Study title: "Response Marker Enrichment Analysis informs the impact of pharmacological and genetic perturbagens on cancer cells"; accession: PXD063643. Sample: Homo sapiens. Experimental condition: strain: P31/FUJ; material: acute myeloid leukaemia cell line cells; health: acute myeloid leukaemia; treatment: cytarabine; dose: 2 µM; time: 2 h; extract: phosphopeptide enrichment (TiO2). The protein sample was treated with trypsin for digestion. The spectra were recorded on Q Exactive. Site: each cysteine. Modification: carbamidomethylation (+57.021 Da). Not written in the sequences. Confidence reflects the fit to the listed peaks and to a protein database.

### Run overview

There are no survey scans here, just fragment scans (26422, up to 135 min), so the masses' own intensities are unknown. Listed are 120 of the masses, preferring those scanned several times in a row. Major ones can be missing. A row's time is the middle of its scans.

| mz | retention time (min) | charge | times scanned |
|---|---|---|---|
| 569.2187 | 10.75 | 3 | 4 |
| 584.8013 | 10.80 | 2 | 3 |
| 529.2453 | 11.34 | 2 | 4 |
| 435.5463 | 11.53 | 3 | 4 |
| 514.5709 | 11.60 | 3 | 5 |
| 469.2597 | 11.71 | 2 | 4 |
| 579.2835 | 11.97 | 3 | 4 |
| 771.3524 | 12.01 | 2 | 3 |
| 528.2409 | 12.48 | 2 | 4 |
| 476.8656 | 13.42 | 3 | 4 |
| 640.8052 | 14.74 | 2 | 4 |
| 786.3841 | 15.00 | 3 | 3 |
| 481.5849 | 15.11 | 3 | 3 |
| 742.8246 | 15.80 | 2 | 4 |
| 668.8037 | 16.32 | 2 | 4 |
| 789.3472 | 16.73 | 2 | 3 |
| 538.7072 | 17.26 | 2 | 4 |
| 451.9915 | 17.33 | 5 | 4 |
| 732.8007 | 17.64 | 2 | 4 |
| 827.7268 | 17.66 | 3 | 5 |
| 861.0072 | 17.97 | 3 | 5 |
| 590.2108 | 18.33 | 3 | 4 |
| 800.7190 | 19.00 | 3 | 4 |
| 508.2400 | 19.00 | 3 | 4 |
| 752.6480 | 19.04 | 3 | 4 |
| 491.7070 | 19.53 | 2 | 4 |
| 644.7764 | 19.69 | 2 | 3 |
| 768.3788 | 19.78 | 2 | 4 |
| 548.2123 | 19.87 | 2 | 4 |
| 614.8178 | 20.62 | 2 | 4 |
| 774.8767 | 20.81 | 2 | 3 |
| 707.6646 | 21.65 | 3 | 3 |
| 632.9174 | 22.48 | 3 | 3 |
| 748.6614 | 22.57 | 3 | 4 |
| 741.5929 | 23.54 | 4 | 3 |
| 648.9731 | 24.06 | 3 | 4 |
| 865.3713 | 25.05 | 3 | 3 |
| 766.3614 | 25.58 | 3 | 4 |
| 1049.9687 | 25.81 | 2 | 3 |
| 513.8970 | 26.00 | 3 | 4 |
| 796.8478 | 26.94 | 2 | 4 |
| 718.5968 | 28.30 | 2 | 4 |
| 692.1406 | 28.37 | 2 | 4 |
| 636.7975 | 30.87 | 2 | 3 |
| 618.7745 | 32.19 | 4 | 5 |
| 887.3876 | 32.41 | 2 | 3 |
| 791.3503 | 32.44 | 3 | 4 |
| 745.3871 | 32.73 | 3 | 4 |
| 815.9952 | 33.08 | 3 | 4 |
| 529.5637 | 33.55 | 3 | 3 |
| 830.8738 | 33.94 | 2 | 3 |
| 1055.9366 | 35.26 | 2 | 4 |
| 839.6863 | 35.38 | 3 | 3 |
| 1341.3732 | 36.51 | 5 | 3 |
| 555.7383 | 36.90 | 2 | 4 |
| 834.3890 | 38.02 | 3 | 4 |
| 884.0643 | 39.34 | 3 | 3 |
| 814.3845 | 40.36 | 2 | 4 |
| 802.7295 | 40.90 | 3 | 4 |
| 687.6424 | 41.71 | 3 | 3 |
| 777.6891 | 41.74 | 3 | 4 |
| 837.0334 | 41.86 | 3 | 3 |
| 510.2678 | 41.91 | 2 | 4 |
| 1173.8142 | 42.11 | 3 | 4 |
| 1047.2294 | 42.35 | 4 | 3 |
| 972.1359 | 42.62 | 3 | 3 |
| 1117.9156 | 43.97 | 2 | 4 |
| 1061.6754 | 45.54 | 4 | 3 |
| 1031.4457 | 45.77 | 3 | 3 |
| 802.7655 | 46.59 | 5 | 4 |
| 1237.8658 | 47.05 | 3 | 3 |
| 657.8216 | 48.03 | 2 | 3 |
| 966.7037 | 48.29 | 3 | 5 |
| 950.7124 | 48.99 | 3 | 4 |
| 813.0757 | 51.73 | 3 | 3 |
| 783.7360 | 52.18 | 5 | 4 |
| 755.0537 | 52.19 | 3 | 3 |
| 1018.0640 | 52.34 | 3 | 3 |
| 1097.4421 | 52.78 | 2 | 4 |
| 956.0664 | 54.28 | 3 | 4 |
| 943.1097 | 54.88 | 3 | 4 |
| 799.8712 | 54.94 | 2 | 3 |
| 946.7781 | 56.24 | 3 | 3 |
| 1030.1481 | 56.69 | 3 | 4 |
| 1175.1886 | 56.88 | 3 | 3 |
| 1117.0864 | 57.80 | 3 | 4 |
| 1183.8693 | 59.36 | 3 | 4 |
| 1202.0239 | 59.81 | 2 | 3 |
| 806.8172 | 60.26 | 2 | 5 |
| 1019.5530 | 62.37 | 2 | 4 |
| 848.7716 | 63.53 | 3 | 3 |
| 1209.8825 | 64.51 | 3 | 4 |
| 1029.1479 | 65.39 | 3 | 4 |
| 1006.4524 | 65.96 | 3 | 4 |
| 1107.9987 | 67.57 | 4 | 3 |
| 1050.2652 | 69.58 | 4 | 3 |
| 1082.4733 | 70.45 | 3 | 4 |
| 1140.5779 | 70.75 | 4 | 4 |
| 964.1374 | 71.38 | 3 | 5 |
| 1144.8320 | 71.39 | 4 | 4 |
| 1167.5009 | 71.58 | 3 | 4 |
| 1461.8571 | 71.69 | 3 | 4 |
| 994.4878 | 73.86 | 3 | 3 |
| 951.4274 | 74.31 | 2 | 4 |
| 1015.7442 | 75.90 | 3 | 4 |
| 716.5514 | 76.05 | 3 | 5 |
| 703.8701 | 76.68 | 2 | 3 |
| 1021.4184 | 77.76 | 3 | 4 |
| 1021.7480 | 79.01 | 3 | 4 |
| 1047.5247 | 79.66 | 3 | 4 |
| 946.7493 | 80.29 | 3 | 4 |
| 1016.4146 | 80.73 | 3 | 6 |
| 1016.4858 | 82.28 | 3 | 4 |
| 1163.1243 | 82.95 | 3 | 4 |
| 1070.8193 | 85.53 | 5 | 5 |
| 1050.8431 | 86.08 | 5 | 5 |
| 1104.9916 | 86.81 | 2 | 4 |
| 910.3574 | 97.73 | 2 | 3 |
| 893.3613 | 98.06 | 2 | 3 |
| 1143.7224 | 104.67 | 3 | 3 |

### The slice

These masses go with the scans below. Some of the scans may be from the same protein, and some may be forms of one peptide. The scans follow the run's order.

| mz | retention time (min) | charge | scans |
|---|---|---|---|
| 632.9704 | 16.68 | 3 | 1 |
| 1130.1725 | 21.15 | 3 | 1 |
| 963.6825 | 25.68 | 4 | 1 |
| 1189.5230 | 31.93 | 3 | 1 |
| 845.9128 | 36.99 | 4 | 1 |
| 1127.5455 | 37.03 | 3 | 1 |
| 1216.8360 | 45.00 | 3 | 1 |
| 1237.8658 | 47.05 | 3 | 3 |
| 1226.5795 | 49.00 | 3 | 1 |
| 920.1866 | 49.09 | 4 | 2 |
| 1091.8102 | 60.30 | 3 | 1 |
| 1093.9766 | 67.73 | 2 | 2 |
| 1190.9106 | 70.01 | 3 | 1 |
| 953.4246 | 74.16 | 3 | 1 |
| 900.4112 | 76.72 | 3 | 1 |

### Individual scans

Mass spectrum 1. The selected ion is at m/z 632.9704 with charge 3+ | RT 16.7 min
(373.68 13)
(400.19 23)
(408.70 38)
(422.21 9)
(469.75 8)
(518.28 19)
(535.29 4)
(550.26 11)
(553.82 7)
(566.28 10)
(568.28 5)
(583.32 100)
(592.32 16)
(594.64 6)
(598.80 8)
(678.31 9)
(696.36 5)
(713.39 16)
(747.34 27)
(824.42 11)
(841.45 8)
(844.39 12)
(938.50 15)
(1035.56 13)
Assignments:
y8++: 469.75
y9++: 518.28
b5-NH3: 550.26
b6-NH3: 678.31
y6-NH3: 696.36
y6: 713.39
y7-NH3: 824.42
y7: 841.45
y8: 938.50
y9: 1035.56
Peptide call: QSLTHQS[Phospho]PPQQNVQPK
P(correct): 85%
Not ruled out: another sequence or form 15%
From: Bromodomain-containing protein 4 (BRD4, O60885)

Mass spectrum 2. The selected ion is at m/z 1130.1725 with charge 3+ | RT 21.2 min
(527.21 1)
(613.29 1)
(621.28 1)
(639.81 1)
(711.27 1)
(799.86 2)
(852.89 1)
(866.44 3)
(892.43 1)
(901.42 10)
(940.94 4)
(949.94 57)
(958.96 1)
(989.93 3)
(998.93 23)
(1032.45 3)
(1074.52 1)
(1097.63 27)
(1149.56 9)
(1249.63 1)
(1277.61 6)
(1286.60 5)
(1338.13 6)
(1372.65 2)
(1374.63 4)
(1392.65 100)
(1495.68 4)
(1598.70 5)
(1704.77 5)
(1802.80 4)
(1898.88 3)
Assignments:
int PADGAD: 527.21
y7-H3PO4: 613.29
int PPPAEE: 621.28
y13-H3PO4++: 639.81
y7: 711.27
y17-H3PO4++: 852.89
b9: 866.44
y18-H3PO4++: 901.42
y19-H3PO4++: 949.94
y19-H2O++: 989.93
y19++: 998.93
b12: 1149.56
a14: 1249.63
b14: 1277.61
b15-H2O: 1374.63
b15: 1392.65
b31-H3PO4++: 1495.68
y17-H3PO4: 1704.77
y19-H3PO4: 1898.88
Peptide call: ASASRPQPAPADGADPPPAEEPEARPDGEGS[Phospho]PGK
P(correct): 90%
From: Breakpoint cluster region protein (BCR, P11274)

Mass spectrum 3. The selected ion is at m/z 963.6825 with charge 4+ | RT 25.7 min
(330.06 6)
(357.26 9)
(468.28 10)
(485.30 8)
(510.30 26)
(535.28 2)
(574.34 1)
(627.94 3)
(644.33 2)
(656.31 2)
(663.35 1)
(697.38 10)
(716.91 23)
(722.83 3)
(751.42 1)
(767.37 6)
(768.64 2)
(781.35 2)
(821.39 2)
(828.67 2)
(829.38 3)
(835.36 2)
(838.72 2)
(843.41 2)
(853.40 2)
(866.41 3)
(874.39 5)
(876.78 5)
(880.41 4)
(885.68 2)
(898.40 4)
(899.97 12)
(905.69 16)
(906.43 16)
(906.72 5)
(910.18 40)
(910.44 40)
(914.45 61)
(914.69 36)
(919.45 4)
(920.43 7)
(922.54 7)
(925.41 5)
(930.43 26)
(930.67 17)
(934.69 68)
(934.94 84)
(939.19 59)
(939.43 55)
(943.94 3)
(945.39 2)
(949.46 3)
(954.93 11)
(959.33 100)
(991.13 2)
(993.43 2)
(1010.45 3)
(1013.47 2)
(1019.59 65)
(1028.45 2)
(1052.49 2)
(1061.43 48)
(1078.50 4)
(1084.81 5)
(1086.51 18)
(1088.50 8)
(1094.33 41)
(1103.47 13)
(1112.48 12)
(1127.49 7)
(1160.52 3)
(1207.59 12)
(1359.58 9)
Assignments:
y4-NH3: 468.28
y4: 485.30
y9++: 510.30
y10++: 574.34
b6-H3PO4: 656.31
int PPKPDQ: 663.35
y6: 697.38
y13++: 716.91
y14-H3PO4++: 751.42
y16-H3PO4++: 899.97
y8: 922.54
precursor-H3PO4++++: 939.19
precursor-H3PO4++++ 13C: 939.43
y9: 1019.59
b9-H3PO4: 1028.45
b27+++: 1084.81
y19-H3PO4++: 1086.51
y21-H3PO4++: 1207.59
Peptide call: ESEKS[Phospho]LENETLNKEEDCHS[Phospho]PTSKPPKPDQPLK
P(correct): 40%
Not ruled out: ES[Phospho]EKSLENETLNKEEDCHS[Phospho]PTSKPPKPDQPLK 40%; ESEKSLENET[Phospho]LNKEEDCHS[Phospho]PTSKPPKPDQPLK 5%
From: Eukaryotic translation initiation factor 4B (EIF4B, P23588)

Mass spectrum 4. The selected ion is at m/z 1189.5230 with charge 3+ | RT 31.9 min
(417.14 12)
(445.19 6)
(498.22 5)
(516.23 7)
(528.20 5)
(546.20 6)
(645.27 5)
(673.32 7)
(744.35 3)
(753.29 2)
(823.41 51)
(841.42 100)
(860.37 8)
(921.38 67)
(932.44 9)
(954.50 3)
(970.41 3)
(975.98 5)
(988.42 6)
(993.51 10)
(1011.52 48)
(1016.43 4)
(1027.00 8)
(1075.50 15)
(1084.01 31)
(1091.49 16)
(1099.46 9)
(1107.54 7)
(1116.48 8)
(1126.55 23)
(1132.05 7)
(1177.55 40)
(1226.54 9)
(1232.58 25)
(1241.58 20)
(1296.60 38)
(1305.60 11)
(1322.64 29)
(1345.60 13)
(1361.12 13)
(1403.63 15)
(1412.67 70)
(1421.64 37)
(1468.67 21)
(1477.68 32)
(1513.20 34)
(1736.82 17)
Assignments:
b4: 445.19
b5-H2O: 498.22
b5: 516.23
b6: 645.27
y6: 753.29
y8-H3PO4: 823.41
b8: 860.37
y8: 921.38
b9-H2O: 970.41
y19-H3PO4++: 975.98
b9: 988.42
y10-H3PO4: 993.51
y20++: 1075.50
y21-H3PO4++: 1084.01
y10: 1091.49
b10-NH3: 1099.46
y11-H3PO4: 1107.54
b10: 1116.48
y13-H3PO4: 1322.64
y24-NH3++: 1345.60
y26-H3PO4++: 1412.67
Peptide call: VSEEAESQQQWDTSKGEQVSQNGLPAEQGS[Phospho]PR
P(correct): 80%
Not ruled out: VSEEAESQQQWDTSKGEQVS[Phospho]QNGLPAEQGSPR 5%
From: Spectrin beta chain, non-erythrocytic 1 (SPTBN1, Q01082)

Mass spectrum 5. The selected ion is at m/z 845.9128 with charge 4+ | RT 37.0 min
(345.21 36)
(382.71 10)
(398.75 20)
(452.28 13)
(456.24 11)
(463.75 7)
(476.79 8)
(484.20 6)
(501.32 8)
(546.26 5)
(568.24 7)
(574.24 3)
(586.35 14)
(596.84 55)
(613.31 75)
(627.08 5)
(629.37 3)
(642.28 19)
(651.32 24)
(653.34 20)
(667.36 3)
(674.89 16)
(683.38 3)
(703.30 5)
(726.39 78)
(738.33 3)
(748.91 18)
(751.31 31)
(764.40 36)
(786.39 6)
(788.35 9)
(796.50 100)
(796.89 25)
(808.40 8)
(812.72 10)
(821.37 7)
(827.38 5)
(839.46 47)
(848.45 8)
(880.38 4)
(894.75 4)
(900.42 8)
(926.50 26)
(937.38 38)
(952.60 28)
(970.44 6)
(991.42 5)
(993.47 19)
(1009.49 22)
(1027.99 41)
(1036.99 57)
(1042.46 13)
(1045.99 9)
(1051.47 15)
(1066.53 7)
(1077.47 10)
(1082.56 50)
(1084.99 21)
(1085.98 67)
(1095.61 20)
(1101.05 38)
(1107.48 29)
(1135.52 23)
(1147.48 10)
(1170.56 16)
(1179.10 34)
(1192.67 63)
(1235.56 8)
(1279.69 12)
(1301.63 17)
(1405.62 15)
Assignments:
y3: 345.21
y7++: 398.75
int QPLL: 452.28
y4-NH3: 456.24
b10++: 463.75
y5: 586.35
y12++: 596.84
b7: 613.31
b8: 726.39
b15-H2O++: 738.33
y7: 796.50
b28+++: 894.75
b10: 926.50
b21-H2O++: 1042.46
b22-H3PO4++: 1045.99
b21++: 1051.47
b12-H3PO4: 1082.56
b22-H2O++: 1085.98
y11: 1095.61
y22++: 1101.05
y12: 1192.67
y13: 1279.69
Peptide call: RGAAAADLLSSS[Phospho]PESQHGGTQSPGGGQPLLQPTK
P(correct): 65%
Not ruled out: RGAAAADLLSS[Phospho]SPESQHGGTQSPGGGQPLLQPTK 20%; another sequence or form 15%
From: Tyrosine-protein phosphatase non-receptor type 23 (PTPN23, Q9H3S7)

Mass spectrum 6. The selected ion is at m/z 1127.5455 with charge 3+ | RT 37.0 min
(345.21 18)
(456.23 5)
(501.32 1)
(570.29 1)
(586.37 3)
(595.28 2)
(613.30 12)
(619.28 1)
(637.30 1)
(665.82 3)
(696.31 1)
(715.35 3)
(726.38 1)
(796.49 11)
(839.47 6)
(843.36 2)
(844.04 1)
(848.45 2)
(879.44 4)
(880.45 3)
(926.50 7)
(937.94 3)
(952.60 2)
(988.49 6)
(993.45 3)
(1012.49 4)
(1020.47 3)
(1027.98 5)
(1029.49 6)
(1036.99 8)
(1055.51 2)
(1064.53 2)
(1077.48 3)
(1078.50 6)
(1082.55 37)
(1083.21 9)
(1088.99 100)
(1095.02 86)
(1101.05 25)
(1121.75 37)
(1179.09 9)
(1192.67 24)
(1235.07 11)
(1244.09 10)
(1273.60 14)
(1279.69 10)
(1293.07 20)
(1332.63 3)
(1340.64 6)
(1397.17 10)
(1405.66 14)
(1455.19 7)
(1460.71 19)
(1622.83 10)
Assignments:
y3: 345.21
b7: 613.30
b8: 726.38
y7: 796.49
b9: 839.47
y18++: 880.45
b10: 926.50
b12-H3PO4: 1082.55
y22++: 1101.05
y24-H3PO4++: 1179.09
y12: 1192.67
b27-H3PO4++: 1244.09
y13: 1279.69
b27++: 1293.07
y17: 1622.83
Peptide call: RGAAAADLLSSS[Phospho]PESQHGGTQSPGGGQPLLQPTK
P(correct): 75%
Not ruled out: RGAAAADLLSS[Phospho]SPESQHGGTQSPGGGQPLLQPTK 10%; another sequence or form 15%
From: Tyrosine-protein phosphatase non-receptor type 23 (PTPN23, Q9H3S7)

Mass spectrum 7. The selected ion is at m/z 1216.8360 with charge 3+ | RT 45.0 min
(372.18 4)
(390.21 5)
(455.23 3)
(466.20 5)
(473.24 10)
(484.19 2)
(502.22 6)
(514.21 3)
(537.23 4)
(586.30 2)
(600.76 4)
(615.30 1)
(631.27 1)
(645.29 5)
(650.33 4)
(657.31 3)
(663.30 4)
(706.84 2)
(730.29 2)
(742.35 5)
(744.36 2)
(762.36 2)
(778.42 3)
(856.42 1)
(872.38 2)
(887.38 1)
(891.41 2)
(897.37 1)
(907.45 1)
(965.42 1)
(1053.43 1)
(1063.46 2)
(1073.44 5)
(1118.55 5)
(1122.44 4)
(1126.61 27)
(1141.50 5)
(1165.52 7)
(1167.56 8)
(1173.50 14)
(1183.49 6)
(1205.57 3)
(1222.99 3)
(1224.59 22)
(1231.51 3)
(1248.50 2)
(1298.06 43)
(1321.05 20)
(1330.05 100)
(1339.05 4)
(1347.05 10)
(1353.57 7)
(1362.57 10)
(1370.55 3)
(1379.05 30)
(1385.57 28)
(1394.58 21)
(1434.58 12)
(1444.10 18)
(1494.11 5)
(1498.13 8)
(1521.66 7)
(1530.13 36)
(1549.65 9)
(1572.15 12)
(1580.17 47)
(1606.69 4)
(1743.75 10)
Assignments:
b3: 390.21
y4: 466.20
b4-H2O: 473.24
int PTDAE: 514.21
y5: 537.23
b6-H2O: 645.29
y6: 650.33
b6: 663.30
b7-H2O: 744.36
b7: 762.36
y7: 778.42
y15-H3PO4++: 872.38
b8: 891.41
y8: 907.45
y16-H3PO4++: 965.42
y18-H3PO4++: 1073.44
y18++: 1122.44
y10: 1165.52
y20-H3PO4++: 1173.50
y23-H3PO4++: 1330.05
y23-CH4SO++: 1347.05
y23-NH3++: 1370.55
y23++: 1379.05
y24-H3PO4++: 1394.58
y24-H2O++: 1434.58
y25-H3PO4++: 1444.10
y27-H3PO4++: 1530.13
y14-H3PO4: 1606.69
y15-H3PO4: 1743.75
Peptide call: EFITGDVEPTDAESEWHS[Phospho]ENEEEEKLAGDM[Oxidation]K selected as M+1
P(correct): 99%
From: Nucleosome assembly protein 1-like 4 (NAP1L4, Q99733)

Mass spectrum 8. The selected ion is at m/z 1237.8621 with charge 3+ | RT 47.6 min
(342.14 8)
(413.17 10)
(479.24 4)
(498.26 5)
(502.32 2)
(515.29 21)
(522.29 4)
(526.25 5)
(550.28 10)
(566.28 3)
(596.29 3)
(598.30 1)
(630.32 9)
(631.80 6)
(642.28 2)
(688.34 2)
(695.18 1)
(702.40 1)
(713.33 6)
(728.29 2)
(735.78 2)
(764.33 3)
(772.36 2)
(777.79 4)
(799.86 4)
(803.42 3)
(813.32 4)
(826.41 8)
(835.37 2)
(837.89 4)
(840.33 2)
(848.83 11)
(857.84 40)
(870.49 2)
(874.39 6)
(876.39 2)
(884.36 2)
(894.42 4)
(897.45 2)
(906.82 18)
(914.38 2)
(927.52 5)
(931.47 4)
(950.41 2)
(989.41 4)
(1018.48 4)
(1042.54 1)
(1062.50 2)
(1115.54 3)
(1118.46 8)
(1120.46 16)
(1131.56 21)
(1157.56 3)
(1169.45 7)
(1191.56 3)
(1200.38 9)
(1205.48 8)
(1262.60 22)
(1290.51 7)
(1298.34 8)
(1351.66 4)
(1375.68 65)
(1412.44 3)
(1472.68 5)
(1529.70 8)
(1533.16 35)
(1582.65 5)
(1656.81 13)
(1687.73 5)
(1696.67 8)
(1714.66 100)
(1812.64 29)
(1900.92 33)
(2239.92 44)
Assignments:
b4: 479.24
y4-NH3: 498.26
y4: 515.29
int PEDAI: 526.25
b5: 550.28
y5: 630.32
b8: 803.42
y15-H3PO4++: 857.84
y7: 874.39
y15++: 906.82
y16-H3PO4++: 914.38
b9: 931.47
y8: 989.41
y9: 1118.46
y20-H3PO4++: 1120.46
y20++: 1169.45
y11: 1290.51
y27++: 1533.16
b31-NH3++: 1696.67
y15-H3PO4: 1714.66
y15: 1812.64
y20-H3PO4: 2239.92
Peptide call: MLPHAPGVQMQAIPEDAIPEES[Phospho]GDEDEDDPDKR
P(correct): 90%
From: Histone deacetylase 1 (HDAC1, Q13547)

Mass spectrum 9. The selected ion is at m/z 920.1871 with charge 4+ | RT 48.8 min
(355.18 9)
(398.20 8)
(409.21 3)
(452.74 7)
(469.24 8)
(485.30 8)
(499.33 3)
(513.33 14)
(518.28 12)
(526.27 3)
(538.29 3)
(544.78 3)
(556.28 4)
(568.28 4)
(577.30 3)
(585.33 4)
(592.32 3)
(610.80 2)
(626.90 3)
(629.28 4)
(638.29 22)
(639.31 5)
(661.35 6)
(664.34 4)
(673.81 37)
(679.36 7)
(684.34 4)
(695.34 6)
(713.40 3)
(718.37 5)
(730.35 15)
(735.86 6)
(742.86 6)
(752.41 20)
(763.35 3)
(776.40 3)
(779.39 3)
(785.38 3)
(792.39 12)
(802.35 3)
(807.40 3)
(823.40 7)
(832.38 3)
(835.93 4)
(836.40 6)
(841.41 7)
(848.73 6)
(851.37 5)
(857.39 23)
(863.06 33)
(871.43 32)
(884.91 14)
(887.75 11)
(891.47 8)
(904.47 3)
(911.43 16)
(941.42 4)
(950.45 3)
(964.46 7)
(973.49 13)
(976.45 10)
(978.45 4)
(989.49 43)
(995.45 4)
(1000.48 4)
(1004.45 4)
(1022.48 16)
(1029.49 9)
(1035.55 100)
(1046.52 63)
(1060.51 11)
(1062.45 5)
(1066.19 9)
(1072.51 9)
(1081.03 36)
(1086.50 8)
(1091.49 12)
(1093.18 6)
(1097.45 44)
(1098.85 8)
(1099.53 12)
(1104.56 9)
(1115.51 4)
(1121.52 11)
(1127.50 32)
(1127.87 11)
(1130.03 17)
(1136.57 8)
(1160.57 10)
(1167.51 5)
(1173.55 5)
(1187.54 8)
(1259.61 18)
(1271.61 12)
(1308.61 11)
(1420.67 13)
Against scan 1, this peptide measures about 1780.83 Da heavier. Recurring here: scan 1's y6, y9 and y9++.
Assignments:
y9++: 518.28
int PSPLM: 526.27
b6-H2O: 577.30
y5: 585.33
int PLMIH: 592.32
int PPQQNV: 664.34
int PLMIHS: 679.36
y6: 713.40
y13-H3PO4++: 735.86
y15-H3PO4++: 835.93
y14++: 841.41
y15++: 884.91
y17-H3PO4++: 973.49
y17++: 1022.48
y9: 1035.55
b19-H2O++: 1046.52
y27+++: 1066.19
y19-H3PO4++: 1081.03
y18++: 1086.50
y10-H3PO4: 1104.56
y19-NH3++: 1121.52
y19++: 1130.03
b11: 1160.57
b12-NH3: 1271.61
Peptide call: EAPSPLMIHSPQMSQFQSLTHQS[Phospho]PPQQNVQPK
P(correct): 80%
Not ruled out: EAPSPLMIHSPQMSQFQSLT[Phospho]HQSPPQQNVQPK 10%
From: Bromodomain-containing protein 4 (BRD4, O60885)

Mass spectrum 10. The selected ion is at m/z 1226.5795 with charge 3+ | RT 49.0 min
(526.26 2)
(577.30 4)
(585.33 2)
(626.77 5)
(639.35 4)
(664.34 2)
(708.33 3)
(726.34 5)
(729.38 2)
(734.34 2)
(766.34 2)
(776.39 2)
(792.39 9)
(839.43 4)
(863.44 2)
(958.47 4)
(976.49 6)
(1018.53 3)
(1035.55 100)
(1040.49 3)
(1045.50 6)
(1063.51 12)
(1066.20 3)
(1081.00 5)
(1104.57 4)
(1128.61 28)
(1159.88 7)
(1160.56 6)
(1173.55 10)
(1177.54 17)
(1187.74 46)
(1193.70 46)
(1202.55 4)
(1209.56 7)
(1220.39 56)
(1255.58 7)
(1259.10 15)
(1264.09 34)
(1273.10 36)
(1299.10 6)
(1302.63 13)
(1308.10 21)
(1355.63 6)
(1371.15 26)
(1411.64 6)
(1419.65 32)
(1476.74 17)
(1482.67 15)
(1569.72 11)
Assignments:
int PSPLM: 526.26
b6-H2O: 577.30
y5: 585.33
int PSPLMI: 639.35
b7-H2O: 708.33
b7: 726.34
y12++: 734.34
b8: 839.43
b9-H2O: 958.47
b9: 976.49
y9-NH3: 1018.53
y9: 1035.55
b10-H2O: 1045.50
b10: 1063.51
y10-H3PO4: 1104.57
y30+++: 1159.88
b11: 1160.56
y10: 1202.55
y22-H3PO4++: 1259.10
b23-H3PO4++: 1273.10
y22-H2O++: 1299.10
y23-H3PO4++: 1302.63
y22++: 1308.10
y24-H3PO4++: 1371.15
y24-NH3++: 1411.64
b13: 1419.65
Peptide call: EAPSPLMIHSPQMSQFQSLTHQS[Phospho]PPQQNVQPK
P(correct): 90%
From: Bromodomain-containing protein 4 (BRD4, O60885)

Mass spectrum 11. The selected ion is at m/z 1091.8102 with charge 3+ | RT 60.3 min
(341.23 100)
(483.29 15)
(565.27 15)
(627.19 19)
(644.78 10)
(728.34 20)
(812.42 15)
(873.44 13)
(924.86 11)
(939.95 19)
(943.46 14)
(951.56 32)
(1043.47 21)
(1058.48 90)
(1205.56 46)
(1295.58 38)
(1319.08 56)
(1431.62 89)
Assignments:
b5: 483.29
y7: 812.42
y8: 943.46
b9: 951.56
y9: 1058.48
y10: 1205.56
y12-H2O: 1431.62
Peptide call: KSAPVLNQIFEEGES[Phospho]DDEFDMDENLPPK
P(correct): 60%
Not ruled out: another sequence or form 40%
From: SNF-related serine/threonine-protein kinase (SNRK, Q9NRH2), if the peptide is right

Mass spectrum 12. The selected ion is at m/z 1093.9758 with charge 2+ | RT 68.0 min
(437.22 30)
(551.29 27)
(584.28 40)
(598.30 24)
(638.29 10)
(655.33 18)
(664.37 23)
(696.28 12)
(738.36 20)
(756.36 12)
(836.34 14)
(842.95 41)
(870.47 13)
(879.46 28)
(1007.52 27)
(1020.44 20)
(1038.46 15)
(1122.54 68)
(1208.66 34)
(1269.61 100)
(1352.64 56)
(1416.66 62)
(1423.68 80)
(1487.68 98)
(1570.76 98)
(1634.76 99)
Assignments:
y4: 551.29
y5: 664.37
y7: 879.46
y8: 1007.52
y9: 1122.54
y10: 1269.61
y11: 1416.66
y12-CH4SO: 1423.68
y12: 1487.68
y13-CH4SO: 1570.76
y13: 1634.76
Peptide call: ATS[Phospho]NVFAM[Oxidation]FDQSQIQEFK
P(correct): 65%
Not ruled out: AT[Phospho]SNVFAM[Oxidation]FDQSQIQEFK 30%
From: Myosin regulatory light polypeptide 9 (MYL9, P24844) (or a close relative)

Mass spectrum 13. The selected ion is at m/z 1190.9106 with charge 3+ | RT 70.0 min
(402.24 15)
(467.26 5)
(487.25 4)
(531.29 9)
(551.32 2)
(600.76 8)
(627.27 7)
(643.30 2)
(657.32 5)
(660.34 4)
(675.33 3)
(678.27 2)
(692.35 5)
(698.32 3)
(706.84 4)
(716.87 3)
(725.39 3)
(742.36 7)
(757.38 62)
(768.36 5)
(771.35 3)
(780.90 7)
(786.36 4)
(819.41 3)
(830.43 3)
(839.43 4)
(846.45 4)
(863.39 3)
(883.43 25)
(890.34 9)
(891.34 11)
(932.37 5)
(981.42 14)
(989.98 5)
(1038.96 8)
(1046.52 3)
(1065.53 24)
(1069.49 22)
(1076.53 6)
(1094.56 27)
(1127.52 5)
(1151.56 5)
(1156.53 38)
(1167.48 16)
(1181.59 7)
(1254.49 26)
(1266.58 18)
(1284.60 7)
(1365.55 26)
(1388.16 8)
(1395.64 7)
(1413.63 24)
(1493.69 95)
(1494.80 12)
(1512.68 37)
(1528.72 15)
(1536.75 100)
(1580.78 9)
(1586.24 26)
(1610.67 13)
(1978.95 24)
Assignments:
y4: 402.24
int PQLQ: 467.26
y5: 531.29
b6-H2O: 551.32
y6-NH3: 643.30
y6: 660.34
y7: 757.38
y9-H3PO4: 883.43
y9: 981.42
y19-H3PO4++: 989.98
y19++: 1038.96
y11-H3PO4: 1069.49
y12-H3PO4: 1156.53
y11: 1167.48
y12: 1254.49
y13-H3PO4: 1284.60
y13-NH3: 1365.55
y14-H3PO4: 1413.63
b14: 1494.80
y15-H3PO4: 1512.68
y28-NH3++: 1528.72
y29-H3PO4++: 1536.75
y15: 1610.67
y19-H3PO4: 1978.95
Peptide call: LSLSPALQDALHTFPQLQVEQSGEGS[Phospho]PEEGAVR
P(correct): 90%
From: Proline-rich protein 12 (PRR12, Q9ULL5)

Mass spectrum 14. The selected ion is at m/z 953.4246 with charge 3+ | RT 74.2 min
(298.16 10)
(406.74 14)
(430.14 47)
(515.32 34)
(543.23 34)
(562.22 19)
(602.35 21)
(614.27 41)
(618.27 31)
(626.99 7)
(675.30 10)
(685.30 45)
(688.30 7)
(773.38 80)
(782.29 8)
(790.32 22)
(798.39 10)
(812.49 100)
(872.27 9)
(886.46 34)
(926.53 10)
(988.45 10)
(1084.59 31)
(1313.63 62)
Assignments:
y8++: 406.74
y5: 515.32
b5: 562.22
y6: 602.35
b6: 675.30
b7: 790.32
y8: 812.49
y9: 926.53
y11: 1084.59
Peptide call: GDPYELDPFDS[Phospho]SEELSANPLSPLSAK
P(correct): 40%
Not ruled out: GDPYELDPFDSS[Phospho]EELSANPLSPLSAK 40%; GDPYELDPFDSSEELS[Phospho]ANPLSPLSAK 5%
From: PHD and RING finger domain-containing protein 1 (PHRF1, Q9P1Y6)

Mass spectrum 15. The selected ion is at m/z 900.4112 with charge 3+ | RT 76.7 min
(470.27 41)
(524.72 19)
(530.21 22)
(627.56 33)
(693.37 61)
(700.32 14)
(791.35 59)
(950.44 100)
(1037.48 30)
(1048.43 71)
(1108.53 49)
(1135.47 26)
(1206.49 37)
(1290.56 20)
Assignments:
y4: 470.27
y9++: 524.72
b5: 530.21
y7-H3PO4: 693.37
b7: 700.32
y7: 791.35
y9-H3PO4: 950.44
y10-H3PO4: 1037.48
y9: 1048.43
y11-H3PO4: 1108.53
y10: 1135.47
y11: 1206.49
Peptide call: DGDELGISASLFSSLASPCPGS[Phospho]PTPR selected as M+1
P(correct): 90%
From: Serine/threonine-protein kinase haspin (HASPIN, Q8TF76)

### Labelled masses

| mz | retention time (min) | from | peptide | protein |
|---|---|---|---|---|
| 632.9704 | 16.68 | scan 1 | QSLTHQS[Phospho]PPQQNVQPK | BRD4 |
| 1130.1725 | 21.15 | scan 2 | ASASRPQPAPADGADPPPAEEPEARPDGEGS[Phospho]PGK | BCR |
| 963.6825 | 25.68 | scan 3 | ESEKS[Phospho]LENETLNKEEDCHS[Phospho]PTSKPPKPDQPLK (site uncertain) | EIF4B |
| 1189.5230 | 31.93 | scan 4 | VSEEAESQQQWDTSKGEQVSQNGLPAEQGS[Phospho]PR (site uncertain) | SPTBN1 |
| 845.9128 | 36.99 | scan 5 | RGAAAADLLSSS[Phospho]PESQHGGTQSPGGGQPLLQPTK (site uncertain) | PTPN23 |
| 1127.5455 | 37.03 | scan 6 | RGAAAADLLSSS[Phospho]PESQHGGTQSPGGGQPLLQPTK (site uncertain) | PTPN23 |
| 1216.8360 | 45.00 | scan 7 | EFITGDVEPTDAESEWHS[Phospho]ENEEEEKLAGDM[Oxidation]K selected as M+1 | NAP1L4 |
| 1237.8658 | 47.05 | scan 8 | MLPHAPGVQMQAIPEDAIPEES[Phospho]GDEDEDDPDKR | HDAC1 |
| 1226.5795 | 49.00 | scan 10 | EAPSPLMIHSPQMSQFQSLTHQS[Phospho]PPQQNVQPK | BRD4 |
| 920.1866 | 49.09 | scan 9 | EAPSPLMIHSPQMSQFQSLTHQS[Phospho]PPQQNVQPK (site uncertain) | BRD4 |
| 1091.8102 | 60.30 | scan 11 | KSAPVLNQIFEEGES[Phospho]DDEFDMDENLPPK (uncertain) | SNRK, if the peptide is right |
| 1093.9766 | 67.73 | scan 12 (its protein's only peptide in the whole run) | ATS[Phospho]NVFAM[Oxidation]FDQSQIQEFK (site uncertain) | MYL9 (or a close relative) (rests on one peptide) |
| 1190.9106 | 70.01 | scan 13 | LSLSPALQDALHTFPQLQVEQSGEGS[Phospho]PEEGAVR | PRR12 |
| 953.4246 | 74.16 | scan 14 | GDPYELDPFDS[Phospho]SEELSANPLSPLSAK (site uncertain) | PHRF1 |
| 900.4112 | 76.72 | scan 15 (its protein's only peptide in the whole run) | DGDELGISASLFSSLASPCPGS[Phospho]PTPR selected as M+1 | HASPIN (rests on one peptide) |

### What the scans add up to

- Scans 1, 9 and 10: 2 peptides of Bromodomain-containing protein 4 (BRD4, O60885). These scans cover residues 1061-1092 of its 1362 residues.